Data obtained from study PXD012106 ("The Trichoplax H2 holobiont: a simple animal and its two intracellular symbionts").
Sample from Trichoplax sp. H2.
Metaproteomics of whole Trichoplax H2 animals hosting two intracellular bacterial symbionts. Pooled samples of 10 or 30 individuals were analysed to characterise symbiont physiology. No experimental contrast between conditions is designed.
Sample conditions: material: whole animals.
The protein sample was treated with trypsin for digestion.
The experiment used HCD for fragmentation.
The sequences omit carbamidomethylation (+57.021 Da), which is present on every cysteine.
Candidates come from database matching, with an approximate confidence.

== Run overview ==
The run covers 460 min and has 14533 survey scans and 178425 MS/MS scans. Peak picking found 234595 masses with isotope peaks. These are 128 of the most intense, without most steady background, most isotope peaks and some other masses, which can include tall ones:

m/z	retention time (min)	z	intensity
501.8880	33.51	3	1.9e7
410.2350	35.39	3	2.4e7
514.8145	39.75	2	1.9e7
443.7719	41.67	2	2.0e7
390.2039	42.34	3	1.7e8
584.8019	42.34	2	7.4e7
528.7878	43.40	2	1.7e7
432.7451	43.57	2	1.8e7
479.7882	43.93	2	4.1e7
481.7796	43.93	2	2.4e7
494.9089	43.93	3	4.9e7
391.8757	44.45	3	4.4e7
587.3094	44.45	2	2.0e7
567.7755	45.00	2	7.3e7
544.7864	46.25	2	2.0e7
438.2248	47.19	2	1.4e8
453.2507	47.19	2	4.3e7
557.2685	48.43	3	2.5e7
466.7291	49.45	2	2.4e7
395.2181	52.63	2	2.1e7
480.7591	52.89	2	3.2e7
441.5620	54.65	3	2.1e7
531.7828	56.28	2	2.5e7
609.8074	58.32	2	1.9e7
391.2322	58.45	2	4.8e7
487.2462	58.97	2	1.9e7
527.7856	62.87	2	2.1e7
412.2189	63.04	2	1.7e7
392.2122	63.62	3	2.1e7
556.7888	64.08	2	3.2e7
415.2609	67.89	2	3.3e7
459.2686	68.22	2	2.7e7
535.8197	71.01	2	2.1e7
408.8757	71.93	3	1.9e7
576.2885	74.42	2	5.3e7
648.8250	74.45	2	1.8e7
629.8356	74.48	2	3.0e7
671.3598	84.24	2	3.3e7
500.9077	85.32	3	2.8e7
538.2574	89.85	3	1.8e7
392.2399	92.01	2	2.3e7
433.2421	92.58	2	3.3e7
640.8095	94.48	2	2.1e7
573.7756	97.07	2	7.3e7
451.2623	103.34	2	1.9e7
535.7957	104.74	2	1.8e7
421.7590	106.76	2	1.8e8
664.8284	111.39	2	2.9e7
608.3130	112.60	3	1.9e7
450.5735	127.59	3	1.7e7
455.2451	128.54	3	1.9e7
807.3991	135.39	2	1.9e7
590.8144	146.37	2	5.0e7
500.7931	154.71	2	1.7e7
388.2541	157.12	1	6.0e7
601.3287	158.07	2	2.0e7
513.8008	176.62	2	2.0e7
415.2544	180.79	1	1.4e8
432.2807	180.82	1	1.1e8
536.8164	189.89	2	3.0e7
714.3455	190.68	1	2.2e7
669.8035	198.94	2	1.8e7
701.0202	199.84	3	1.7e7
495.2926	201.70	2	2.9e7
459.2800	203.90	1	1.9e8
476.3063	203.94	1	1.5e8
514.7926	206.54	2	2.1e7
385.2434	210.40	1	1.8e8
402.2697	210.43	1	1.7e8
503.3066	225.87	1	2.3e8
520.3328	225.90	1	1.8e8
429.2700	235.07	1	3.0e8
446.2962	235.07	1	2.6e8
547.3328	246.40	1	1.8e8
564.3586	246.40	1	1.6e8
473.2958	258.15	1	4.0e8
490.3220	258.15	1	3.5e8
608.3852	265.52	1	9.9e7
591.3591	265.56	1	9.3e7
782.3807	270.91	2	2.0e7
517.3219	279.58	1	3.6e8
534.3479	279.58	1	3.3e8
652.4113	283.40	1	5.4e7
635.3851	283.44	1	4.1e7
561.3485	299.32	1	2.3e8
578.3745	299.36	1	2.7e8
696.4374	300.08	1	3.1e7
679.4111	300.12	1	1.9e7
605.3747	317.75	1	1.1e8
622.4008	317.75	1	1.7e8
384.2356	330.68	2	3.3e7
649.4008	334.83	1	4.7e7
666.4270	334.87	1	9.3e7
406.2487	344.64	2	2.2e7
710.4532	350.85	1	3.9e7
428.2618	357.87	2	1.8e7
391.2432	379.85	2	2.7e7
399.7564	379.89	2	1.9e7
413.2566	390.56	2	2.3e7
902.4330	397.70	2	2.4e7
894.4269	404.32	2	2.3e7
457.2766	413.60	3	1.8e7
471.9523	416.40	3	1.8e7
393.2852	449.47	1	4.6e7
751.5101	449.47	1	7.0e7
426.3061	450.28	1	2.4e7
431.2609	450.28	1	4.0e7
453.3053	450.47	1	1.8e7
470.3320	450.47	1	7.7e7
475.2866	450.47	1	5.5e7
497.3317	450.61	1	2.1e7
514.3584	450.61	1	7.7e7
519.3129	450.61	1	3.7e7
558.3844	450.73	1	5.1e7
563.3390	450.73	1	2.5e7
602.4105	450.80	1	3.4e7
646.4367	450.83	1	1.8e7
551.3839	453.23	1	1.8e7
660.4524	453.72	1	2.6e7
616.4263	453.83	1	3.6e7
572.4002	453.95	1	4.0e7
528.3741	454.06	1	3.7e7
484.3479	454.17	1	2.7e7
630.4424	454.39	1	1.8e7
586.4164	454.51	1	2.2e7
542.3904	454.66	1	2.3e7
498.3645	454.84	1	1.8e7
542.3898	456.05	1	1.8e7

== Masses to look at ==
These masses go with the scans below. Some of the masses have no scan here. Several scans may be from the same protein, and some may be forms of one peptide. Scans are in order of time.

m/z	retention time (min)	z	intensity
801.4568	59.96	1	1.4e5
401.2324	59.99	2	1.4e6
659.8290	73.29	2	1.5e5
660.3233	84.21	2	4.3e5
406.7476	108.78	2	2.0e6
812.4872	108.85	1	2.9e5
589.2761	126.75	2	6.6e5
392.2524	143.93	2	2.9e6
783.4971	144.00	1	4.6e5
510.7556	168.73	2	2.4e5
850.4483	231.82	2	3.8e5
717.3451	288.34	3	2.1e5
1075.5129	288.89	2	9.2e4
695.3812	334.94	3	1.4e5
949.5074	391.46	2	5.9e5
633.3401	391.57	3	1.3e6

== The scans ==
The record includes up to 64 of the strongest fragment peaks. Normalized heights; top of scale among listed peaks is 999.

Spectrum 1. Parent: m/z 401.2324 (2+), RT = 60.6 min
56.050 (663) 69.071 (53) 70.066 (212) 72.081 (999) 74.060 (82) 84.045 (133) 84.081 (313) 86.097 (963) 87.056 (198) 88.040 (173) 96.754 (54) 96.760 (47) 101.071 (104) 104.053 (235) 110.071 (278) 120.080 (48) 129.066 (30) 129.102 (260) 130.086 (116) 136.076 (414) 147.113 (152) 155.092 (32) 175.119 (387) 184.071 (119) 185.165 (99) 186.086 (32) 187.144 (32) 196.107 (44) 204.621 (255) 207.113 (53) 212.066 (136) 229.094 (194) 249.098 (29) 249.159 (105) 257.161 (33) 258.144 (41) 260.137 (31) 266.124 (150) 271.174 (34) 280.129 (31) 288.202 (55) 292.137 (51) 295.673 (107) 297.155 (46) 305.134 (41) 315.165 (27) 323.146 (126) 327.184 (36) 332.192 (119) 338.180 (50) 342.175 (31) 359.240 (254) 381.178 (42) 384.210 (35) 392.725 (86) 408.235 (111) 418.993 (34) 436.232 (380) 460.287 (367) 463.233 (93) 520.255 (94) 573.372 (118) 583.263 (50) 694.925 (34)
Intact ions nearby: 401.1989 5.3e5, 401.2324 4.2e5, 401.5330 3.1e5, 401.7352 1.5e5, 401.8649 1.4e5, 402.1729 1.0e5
Rank 1: NNITAIR
Estimated confidence: high
Peak labels: Imm-T at 74.060 | Imm-L/I at 86.097 | a1 at 87.056 | y1 at 175.119 | b2-NH3 at 212.066 | b2 at 229.094 | y2-NH3 at 271.174 | y2 at 288.202 | b3 at 342.175 | y3 at 359.240 | y4 at 460.287 | y5 at 573.372

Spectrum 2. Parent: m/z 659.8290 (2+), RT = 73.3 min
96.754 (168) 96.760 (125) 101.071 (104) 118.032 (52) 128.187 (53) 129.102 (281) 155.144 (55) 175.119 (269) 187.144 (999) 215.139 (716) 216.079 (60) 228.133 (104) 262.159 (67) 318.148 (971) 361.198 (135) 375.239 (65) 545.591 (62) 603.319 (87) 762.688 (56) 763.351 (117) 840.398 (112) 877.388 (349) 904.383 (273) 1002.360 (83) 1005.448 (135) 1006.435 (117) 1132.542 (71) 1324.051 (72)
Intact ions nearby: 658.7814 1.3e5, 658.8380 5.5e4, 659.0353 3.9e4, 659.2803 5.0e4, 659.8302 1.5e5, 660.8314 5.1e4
Rank 1: TLVQNCGGNSIR
Estimated confidence: high
Peak labels: Imm-Q at 101.071 | y1 at 175.119 | a2 at 187.144 | b2 at 215.139 | int(VQ) at 228.133 | y3 at 375.239 | y6 at 603.319 | y7 at 763.351 | y8 at 877.388 | y9 at 1005.448

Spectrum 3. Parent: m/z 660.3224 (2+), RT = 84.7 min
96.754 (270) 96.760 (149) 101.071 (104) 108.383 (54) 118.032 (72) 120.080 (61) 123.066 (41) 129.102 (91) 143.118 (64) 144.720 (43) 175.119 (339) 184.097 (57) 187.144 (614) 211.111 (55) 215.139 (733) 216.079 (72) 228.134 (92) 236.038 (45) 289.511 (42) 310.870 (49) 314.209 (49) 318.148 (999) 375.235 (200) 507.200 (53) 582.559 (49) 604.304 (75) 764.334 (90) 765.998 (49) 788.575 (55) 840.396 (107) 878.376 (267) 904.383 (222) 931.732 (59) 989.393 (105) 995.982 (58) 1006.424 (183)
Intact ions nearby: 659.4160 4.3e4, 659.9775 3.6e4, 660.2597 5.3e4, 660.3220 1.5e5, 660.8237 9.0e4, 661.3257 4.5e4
Against scan 2, the neutral mass is about 0.99 Da heavier. Recurring here: scan 2's b2, y1 and y3. Moved by the same mass: scan 2's y6 to 604.304, y7 to 764.334, y8 to 878.376.
Rank 1: TLVQNCGGN(deam)SIR
Estimated confidence: high
Peak labels: Imm-Q at 101.071 | y1 at 175.119 | a2 at 187.144 | b2 at 215.139 | int(VQ) at 228.134 | b3 at 314.209 | y3 at 375.235 | y6 at 604.304 | y7 at 764.334 | y8 at 878.376

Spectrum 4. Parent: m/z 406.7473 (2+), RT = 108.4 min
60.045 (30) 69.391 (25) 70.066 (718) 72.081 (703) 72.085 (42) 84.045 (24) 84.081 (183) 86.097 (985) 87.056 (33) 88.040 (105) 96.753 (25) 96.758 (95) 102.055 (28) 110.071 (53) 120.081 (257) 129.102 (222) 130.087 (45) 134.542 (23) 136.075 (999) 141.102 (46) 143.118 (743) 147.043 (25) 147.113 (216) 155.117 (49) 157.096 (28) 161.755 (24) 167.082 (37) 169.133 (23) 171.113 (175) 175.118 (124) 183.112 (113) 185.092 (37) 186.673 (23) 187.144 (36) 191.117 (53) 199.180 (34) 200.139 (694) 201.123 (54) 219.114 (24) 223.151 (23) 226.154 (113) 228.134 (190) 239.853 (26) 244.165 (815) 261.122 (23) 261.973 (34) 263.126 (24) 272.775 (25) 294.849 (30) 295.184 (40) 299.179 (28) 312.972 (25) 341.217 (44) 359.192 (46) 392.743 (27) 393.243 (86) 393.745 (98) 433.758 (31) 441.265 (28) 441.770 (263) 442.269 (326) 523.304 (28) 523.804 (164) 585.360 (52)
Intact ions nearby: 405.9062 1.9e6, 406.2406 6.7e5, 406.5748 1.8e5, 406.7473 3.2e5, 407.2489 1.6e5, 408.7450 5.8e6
Rank 1: NIIIDPK
Estimated confidence: high
Peak labels: Imm-P at 70.066 | Imm-K-NH3 at 84.081 | Imm-L/I at 86.097 | a1 at 87.056 | Imm-D at 88.040 | y1-H2O at 129.102 | y1-NH3 at 130.087 | y1 at 147.113 | a2 at 200.139 | y2-H2O at 226.154 | b2 at 228.134 | y2 at 244.165 | b3 at 341.217 | y3 at 359.192 | y5 at 585.360

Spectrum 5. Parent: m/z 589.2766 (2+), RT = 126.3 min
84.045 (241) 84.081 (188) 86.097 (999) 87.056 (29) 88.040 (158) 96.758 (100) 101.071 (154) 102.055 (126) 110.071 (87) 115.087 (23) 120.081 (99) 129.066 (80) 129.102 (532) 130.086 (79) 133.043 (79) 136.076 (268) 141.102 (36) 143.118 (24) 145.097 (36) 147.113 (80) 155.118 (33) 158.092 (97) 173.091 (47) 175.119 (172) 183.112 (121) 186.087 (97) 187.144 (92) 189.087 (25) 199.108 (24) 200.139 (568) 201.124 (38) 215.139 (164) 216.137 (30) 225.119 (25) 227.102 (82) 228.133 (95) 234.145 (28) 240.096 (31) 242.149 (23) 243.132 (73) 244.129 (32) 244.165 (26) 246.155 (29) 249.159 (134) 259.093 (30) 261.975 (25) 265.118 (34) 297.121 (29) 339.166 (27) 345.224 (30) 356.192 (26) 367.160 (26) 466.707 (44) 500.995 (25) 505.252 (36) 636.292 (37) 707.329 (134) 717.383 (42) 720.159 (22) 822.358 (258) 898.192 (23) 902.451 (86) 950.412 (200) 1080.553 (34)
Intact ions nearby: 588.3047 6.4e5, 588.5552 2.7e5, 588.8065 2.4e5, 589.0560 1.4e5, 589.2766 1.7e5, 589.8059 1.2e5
Rank 1: NLQDAMCVAR
Estimated confidence: high
Peak labels: Imm-Q-NH3 at 84.045 | Imm-L/I at 86.097 | a1 at 87.056 | Imm-D at 88.040 | Imm-Q at 101.071 | Imm-C(cam) at 133.043 | y1-NH3 at 158.092 | y1 at 175.119 | a2 at 200.139 | b2 at 228.133 | int(LQ) at 242.149 | y2 at 246.155 | b3-NH3 at 339.166 | y3 at 345.224 | b3 at 356.192 | y8-H2O++ at 466.707 | y4 at 505.252 | y5 at 636.292 | y6 at 707.329 | y7 at 822.358 | y8 at 950.412

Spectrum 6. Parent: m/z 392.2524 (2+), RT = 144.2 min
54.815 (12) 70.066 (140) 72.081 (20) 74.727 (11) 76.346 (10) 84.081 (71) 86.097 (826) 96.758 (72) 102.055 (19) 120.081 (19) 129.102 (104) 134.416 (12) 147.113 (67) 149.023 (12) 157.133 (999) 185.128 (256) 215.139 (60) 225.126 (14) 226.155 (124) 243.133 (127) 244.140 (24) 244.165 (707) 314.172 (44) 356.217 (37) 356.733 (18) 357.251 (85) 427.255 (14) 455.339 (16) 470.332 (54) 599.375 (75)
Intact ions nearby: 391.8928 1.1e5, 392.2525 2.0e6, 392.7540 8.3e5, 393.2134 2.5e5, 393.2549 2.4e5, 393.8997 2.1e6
Rank 1: ALEIIPK
Estimated confidence: high
Peak labels: Imm-P at 70.066 | Imm-K-NH3 at 84.081 | Imm-L/I at 86.097 | Imm-E at 102.055 | y1-H2O at 129.102 | y1 at 147.113 | a2 at 157.133 | b2 at 185.128 | int(LE-CO) at 215.139 | y2-H2O at 226.155 | int(LE) at 243.133 | y2 at 244.165 | b3 at 314.172 | int(LEI) at 356.217 | y6++ at 356.733 | y3 at 357.251 | b4 at 427.255 | y4 at 470.332 | y5 at 599.375

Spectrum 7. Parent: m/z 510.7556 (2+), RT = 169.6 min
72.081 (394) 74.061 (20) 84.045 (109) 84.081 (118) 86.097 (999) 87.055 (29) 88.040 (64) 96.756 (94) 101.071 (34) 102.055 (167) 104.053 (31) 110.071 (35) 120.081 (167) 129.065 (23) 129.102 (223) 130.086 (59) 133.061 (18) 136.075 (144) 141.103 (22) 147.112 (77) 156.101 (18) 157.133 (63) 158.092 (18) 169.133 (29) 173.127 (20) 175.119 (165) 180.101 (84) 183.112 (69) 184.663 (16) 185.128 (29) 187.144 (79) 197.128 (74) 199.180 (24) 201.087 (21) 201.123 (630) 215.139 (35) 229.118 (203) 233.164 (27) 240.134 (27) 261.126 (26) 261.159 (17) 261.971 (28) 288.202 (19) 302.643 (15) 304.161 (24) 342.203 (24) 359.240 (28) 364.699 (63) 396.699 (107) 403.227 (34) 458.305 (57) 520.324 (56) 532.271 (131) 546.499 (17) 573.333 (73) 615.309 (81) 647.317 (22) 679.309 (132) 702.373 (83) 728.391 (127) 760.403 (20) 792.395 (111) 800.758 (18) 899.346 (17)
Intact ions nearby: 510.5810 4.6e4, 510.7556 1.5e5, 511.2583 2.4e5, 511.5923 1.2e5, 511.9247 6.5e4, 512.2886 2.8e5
Rank 1: DILM(ox)EVER
Estimated confidence: high
Peak labels: Imm-V at 72.081 | Imm-E-H2O at 84.045 | Imm-L/I at 86.097 | a1 at 88.040 | Imm-E at 102.055 | Imm-M at 104.053 | y1-NH3 at 158.092 | y1 at 175.119 | a2 at 201.123 | b2 at 229.118 | int(LM(ox)) at 261.126 | y2 at 304.161 | b3 at 342.203 | y6-CH4SO++ at 364.699 | y6++ at 396.699 | y3 at 403.227 | y4 at 532.271 | y5-CH4SO at 615.309 | y5 at 679.309 | y6-CH4SO at 728.391 | y6 at 792.395
Likely interfering peptide: IDSTANEVEDVAIR/3 at m/z 511.26, with y2 at 288.202 | y3 at 359.240 | y4 at 458.305 | y5 at 573.333 | y6 at 702.373

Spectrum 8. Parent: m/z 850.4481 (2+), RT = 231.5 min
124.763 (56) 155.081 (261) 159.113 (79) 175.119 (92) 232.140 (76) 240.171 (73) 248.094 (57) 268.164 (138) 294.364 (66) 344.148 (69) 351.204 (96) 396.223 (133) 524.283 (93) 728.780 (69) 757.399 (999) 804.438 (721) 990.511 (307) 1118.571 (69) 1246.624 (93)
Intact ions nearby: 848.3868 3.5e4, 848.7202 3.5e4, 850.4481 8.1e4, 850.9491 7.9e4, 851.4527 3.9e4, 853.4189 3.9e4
Rank 1: SVPGIQQWPYQAVAR
Estimated confidence: fairly high
Peak labels: int(PG) at 155.081 | a2 at 159.113 | y1 at 175.119 | int(PGI) at 268.164 | int(PGIQ) at 396.223 | int(PGIQQ) at 524.283 | y13++ at 757.399 | y7 at 804.438 | y8 at 990.511 | y9 at 1118.571 | y10 at 1246.624

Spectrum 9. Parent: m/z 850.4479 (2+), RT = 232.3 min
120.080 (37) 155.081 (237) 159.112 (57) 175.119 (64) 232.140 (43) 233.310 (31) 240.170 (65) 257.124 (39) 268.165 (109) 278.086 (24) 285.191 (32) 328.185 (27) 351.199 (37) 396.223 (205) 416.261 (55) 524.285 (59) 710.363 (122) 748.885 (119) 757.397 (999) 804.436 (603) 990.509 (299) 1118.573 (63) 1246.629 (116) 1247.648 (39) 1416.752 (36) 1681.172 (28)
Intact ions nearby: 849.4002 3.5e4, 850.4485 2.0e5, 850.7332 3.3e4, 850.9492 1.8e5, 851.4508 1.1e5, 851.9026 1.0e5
The same precursor as scan 8. Shared peaks include scan 8's y1, y7, y8, y9, y10 and y13++.
Rank 1: SVPGIQQWPYQAVAR
Estimated confidence: high
Peak labels: int(PG) at 155.081 | a2 at 159.112 | y1 at 175.119 | int(QQ) at 257.124 | int(PGI) at 268.165 | int(PGIQ) at 396.223 | y4 at 416.261 | int(PGIQQ) at 524.285 | int(PGIQQW) at 710.363 | y13-NH3++ at 748.885 | y13++ at 757.397 | y7 at 804.436 | y8 at 990.509 | y9 at 1118.573 | y10 at 1246.629

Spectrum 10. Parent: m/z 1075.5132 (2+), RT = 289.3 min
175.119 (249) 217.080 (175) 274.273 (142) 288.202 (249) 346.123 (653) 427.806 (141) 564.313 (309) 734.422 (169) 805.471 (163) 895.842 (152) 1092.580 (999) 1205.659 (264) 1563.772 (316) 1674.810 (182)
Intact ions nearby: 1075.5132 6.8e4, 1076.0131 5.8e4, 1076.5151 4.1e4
Rank 1: TDELQDQDIGTEAGLFEIR
Estimated confidence: high
Peak labels: y1 at 175.119 | b2 at 217.080 | y2 at 288.202 | b3 at 346.123 | y4 at 564.313 | y6 at 734.422 | y7 at 805.471 | y10 at 1092.580 | y11 at 1205.659 | y14 at 1563.772 | y15-NH3 at 1674.810

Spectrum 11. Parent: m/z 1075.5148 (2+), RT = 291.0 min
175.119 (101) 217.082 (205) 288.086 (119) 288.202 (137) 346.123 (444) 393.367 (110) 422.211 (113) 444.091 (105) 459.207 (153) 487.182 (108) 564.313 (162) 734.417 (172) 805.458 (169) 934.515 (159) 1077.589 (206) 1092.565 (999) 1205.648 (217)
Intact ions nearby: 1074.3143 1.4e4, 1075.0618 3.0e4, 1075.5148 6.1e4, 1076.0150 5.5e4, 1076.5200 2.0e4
The same precursor as scan 10, but 2 min later. Shared peaks include scan 10's b3, y1, y2, y4, y6, y7, y10 and y11.
Rank 1: TDELQDQDIGTEAGLFEIR
Estimated confidence: high
Peak labels: y1 at 175.119 | b2 at 217.082 | y2 at 288.202 | b3 at 346.123 | b4 at 459.207 | y4 at 564.313 | y6 at 734.417 | y7 at 805.458 | y10 at 1092.565 | y11 at 1205.648

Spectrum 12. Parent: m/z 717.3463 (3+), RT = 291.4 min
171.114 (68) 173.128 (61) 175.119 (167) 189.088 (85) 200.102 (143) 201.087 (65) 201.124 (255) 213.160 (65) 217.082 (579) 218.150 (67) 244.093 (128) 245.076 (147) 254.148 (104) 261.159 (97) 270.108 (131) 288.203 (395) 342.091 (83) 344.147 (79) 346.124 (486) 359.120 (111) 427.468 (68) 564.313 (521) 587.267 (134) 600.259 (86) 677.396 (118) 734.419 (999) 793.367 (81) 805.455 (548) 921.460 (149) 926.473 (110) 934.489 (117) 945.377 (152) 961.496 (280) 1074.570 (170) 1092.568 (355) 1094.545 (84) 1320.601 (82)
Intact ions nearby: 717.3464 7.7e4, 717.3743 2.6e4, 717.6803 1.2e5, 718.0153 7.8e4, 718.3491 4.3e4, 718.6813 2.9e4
The same neutral mass as scan 11, at another charge and at about the same time. The peaks in common include that scan's b2, b3, y1, y2, y4, y6, y7 and y10.
Rank 1: TDELQDQDIGTEAGLFEIR
Estimated confidence: high
Peak labels: int(IG) at 171.114 | y1 at 175.119 | a2 at 189.088 | int(EA) at 201.087 | b2 at 217.082 | int(QD) at 244.093 | int(DE) at 245.076 | int(LF) at 261.159 | y2 at 288.203 | b3 at 346.124 | int(DQD) at 359.120 | y4 at 564.313 | b5 at 587.267 | y5 at 677.396 | y6 at 734.419 | y7 at 805.455 | b8 at 945.377 | y10 at 1092.568

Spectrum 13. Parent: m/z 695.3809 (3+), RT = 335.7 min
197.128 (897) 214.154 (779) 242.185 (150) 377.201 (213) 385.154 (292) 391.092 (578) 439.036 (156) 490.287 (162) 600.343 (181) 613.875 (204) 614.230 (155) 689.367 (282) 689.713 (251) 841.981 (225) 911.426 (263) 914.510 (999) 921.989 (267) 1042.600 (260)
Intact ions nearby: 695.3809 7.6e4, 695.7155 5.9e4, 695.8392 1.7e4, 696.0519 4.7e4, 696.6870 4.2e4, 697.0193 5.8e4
Rank 1: QICDDIIALKPDLVITEK
Estimated confidence: fairly high
Peak labels: a2 at 214.154 | int(LK) at 242.185 | y3 at 377.201 | b3-NH3 at 385.154 | int(CDD) at 391.092 | y4 at 490.287 | y11++ at 613.875 | b5-H2O at 614.230 | p-H2O+++ at 689.367 | p-NH3+++ at 689.713 | y15++ at 841.981 | b8-H2O at 911.426 | y8 at 914.510 | y16++ at 921.989 | y9 at 1042.600

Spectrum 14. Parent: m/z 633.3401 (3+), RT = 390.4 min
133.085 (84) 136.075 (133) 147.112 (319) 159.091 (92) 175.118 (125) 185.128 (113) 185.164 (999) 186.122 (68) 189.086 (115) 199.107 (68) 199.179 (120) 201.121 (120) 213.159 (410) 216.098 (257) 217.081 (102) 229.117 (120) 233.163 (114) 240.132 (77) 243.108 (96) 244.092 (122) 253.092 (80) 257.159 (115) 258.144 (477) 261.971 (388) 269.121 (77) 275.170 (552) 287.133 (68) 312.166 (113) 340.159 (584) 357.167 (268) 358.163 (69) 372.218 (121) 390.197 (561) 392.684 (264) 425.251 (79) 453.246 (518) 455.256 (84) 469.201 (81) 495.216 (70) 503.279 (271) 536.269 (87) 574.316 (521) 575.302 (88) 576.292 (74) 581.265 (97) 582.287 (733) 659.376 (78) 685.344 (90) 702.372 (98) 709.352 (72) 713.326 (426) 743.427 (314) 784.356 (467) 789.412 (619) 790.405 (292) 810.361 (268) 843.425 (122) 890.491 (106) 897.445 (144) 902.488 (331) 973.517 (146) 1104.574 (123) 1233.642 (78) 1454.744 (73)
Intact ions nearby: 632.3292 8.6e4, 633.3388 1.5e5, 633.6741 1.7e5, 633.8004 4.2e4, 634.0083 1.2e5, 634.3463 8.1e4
Rank 1: LVPGGGAIEMALSQALDQK
Estimated confidence: high
Peak labels: y1 at 147.112 | int(AI) at 185.128 | a2 at 185.164 | int(LS) at 201.121 | b2 at 213.159 | int(SQ) at 216.098 | int(LD) at 229.117 | int(GGGA) at 243.108 | int(DQ) at 244.092 | y2-H2O at 257.159 | y2-NH3 at 258.144 | int(PGGG) at 269.121 | y2 at 275.170 | int(SQA) at 287.133 | int(PGGGA) at 340.159 | y3 at 390.197 | int(PGGGAI) at 453.246 | y4 at 503.279 | y5 at 574.316 | y6-NH3 at 685.344 | y6 at 702.372 | y7 at 789.412 | y17++ at 843.425 | y8 at 902.488 | y9 at 973.517 | y10 at 1104.574

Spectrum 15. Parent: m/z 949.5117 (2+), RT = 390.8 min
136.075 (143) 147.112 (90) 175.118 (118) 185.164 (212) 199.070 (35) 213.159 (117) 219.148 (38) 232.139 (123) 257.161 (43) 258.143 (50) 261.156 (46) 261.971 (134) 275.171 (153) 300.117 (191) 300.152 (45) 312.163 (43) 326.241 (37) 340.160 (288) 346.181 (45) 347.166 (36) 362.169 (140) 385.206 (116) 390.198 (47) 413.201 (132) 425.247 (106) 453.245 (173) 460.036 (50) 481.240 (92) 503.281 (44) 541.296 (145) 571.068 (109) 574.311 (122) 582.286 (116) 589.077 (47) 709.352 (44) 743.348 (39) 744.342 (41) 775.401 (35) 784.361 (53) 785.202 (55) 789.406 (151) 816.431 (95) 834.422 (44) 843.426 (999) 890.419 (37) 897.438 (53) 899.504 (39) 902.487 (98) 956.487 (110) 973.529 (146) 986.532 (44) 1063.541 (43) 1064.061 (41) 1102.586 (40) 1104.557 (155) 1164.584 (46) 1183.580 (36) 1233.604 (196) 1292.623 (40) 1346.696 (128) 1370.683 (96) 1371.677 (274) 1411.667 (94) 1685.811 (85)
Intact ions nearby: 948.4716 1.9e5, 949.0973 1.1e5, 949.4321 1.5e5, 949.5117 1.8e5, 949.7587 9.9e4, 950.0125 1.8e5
The same neutral mass as scan 14, at another charge and at about the same time. The peaks in common include scan 14's y3, y4, y5, y7, y8, y9, y10 and y17++.
Rank 1: LVPGGGAIEMALSQALDQK
Estimated confidence: fairly high
Peak labels: y1 at 147.112 | a2 at 185.164 | b2 at 213.159 | y2-H2O at 257.161 | y2-NH3 at 258.143 | y2 at 275.171 | int(ALD) at 300.152 | int(PGGGA) at 340.160 | y3 at 390.198 | int(PGGGAI) at 453.245 | y4 at 503.281 | y5 at 574.311 | y7 at 789.406 | y17-H2O++ at 834.422 | y17++ at 843.426 | y8 at 902.487 | y9-NH3 at 956.487 | y9 at 973.529 | y10 at 1104.557 | y11 at 1233.604 | y12 at 1346.696 | y17 at 1685.811

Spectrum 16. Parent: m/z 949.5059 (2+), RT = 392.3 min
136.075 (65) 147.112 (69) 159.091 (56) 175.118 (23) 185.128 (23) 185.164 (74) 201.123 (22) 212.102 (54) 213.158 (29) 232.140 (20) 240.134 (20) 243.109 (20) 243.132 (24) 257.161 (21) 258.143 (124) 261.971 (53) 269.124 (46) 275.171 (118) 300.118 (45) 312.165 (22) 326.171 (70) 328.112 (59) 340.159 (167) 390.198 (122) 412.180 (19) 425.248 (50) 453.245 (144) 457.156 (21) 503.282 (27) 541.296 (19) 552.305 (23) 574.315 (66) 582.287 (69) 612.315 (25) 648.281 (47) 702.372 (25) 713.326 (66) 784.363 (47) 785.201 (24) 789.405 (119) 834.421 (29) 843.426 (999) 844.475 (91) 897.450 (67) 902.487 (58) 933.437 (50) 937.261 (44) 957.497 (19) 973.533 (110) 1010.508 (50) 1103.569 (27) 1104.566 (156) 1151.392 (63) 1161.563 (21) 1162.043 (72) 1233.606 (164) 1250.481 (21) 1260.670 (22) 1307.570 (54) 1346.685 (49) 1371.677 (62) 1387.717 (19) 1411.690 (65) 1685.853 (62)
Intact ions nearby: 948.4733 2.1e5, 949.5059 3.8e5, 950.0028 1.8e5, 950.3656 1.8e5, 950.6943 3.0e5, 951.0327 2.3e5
Same neutral mass as scan 14, in a different charge state, but 2 min later. The peaks in common include scan 14's y4, y5, y6, y7, y8, y9, y10 and y17++.
Rank 1: LVPGGGAIEMALSQALDQK
Estimated confidence: high
Peak labels: y1 at 147.112 | int(AI) at 185.128 | a2 at 185.164 | int(LS) at 201.123 | int(PGG) at 212.102 | b2 at 213.158 | int(GGGA) at 243.109 | int(IE) at 243.132 | y2-H2O at 257.161 | y2-NH3 at 258.143 | int(PGGG) at 269.124 | y2 at 275.171 | int(PGGGA) at 340.159 | y3 at 390.198 | int(PGGGAI) at 453.245 | y4 at 503.282 | b7 at 552.305 | y5 at 574.315 | y6 at 702.372 | y7 at 789.405 | y17-H2O++ at 834.421 | y17++ at 843.426 | y8 at 902.487 | y9 at 973.533 | y10 at 1104.566 | y11 at 1233.606 | y12 at 1346.685 | y17 at 1685.853

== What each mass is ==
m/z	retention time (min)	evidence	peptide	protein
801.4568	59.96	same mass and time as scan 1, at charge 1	NNITAIR	T-complex protein 1 subunit gamma (B3RS97)
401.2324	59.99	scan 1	NNITAIR	T-complex protein 1 subunit gamma (B3RS97)
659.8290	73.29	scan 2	TLVQNCGGNSIR	T-complex protein 1 subunit gamma (B3RS97)
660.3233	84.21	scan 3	TLVQNCGGN(deam)SIR	T-complex protein 1 subunit gamma (B3RS97)
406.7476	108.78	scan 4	NIIIDPK	T-complex protein 1 subunit gamma (B3RS97)
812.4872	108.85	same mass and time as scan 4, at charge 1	NIIIDPK	T-complex protein 1 subunit gamma (B3RS97)
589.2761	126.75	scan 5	NLQDAMCVAR	T-complex protein 1 subunit gamma (B3RS97)
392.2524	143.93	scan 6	ALEIIPK	T-complex protein 1 subunit gamma (B3RS97)
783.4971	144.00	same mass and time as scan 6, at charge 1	ALEIIPK	T-complex protein 1 subunit gamma (B3RS97)
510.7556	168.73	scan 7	DILM(ox)EVER	T-complex protein 1 subunit gamma (B3RS97)
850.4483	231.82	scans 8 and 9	SVPGIQQWPYQAVAR	T-complex protein 1 subunit gamma (B3RS97)
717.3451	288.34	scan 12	TDELQDQDIGTEAGLFEIR	T-complex protein 1 subunit gamma (B3RS97)
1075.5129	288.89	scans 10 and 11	TDELQDQDIGTEAGLFEIR	T-complex protein 1 subunit gamma (B3RS97)
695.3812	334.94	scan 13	QICDDIIALKPDLVITEK	T-complex protein 1 subunit gamma (B3RS97)
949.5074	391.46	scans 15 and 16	LVPGGGAIEMALSQALDQK	T-complex protein 1 subunit gamma (B3RS97)
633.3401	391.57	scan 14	LVPGGGAIEMALSQALDQK	T-complex protein 1 subunit gamma (B3RS97)

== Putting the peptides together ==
- Scans 1, 2, 3, 4, 5, 6, 7, 8, 9, 10, 11, 12, 13, 14, 15 and 16: 10 peptides of T-complex protein 1 subunit gamma (TRIADDRAFT_50033, B3RS97, Trichoplax adhaerens). These scans cover residues 276-293, 306-312, 334-352, 381-424 and 427-460 of its 537 residues.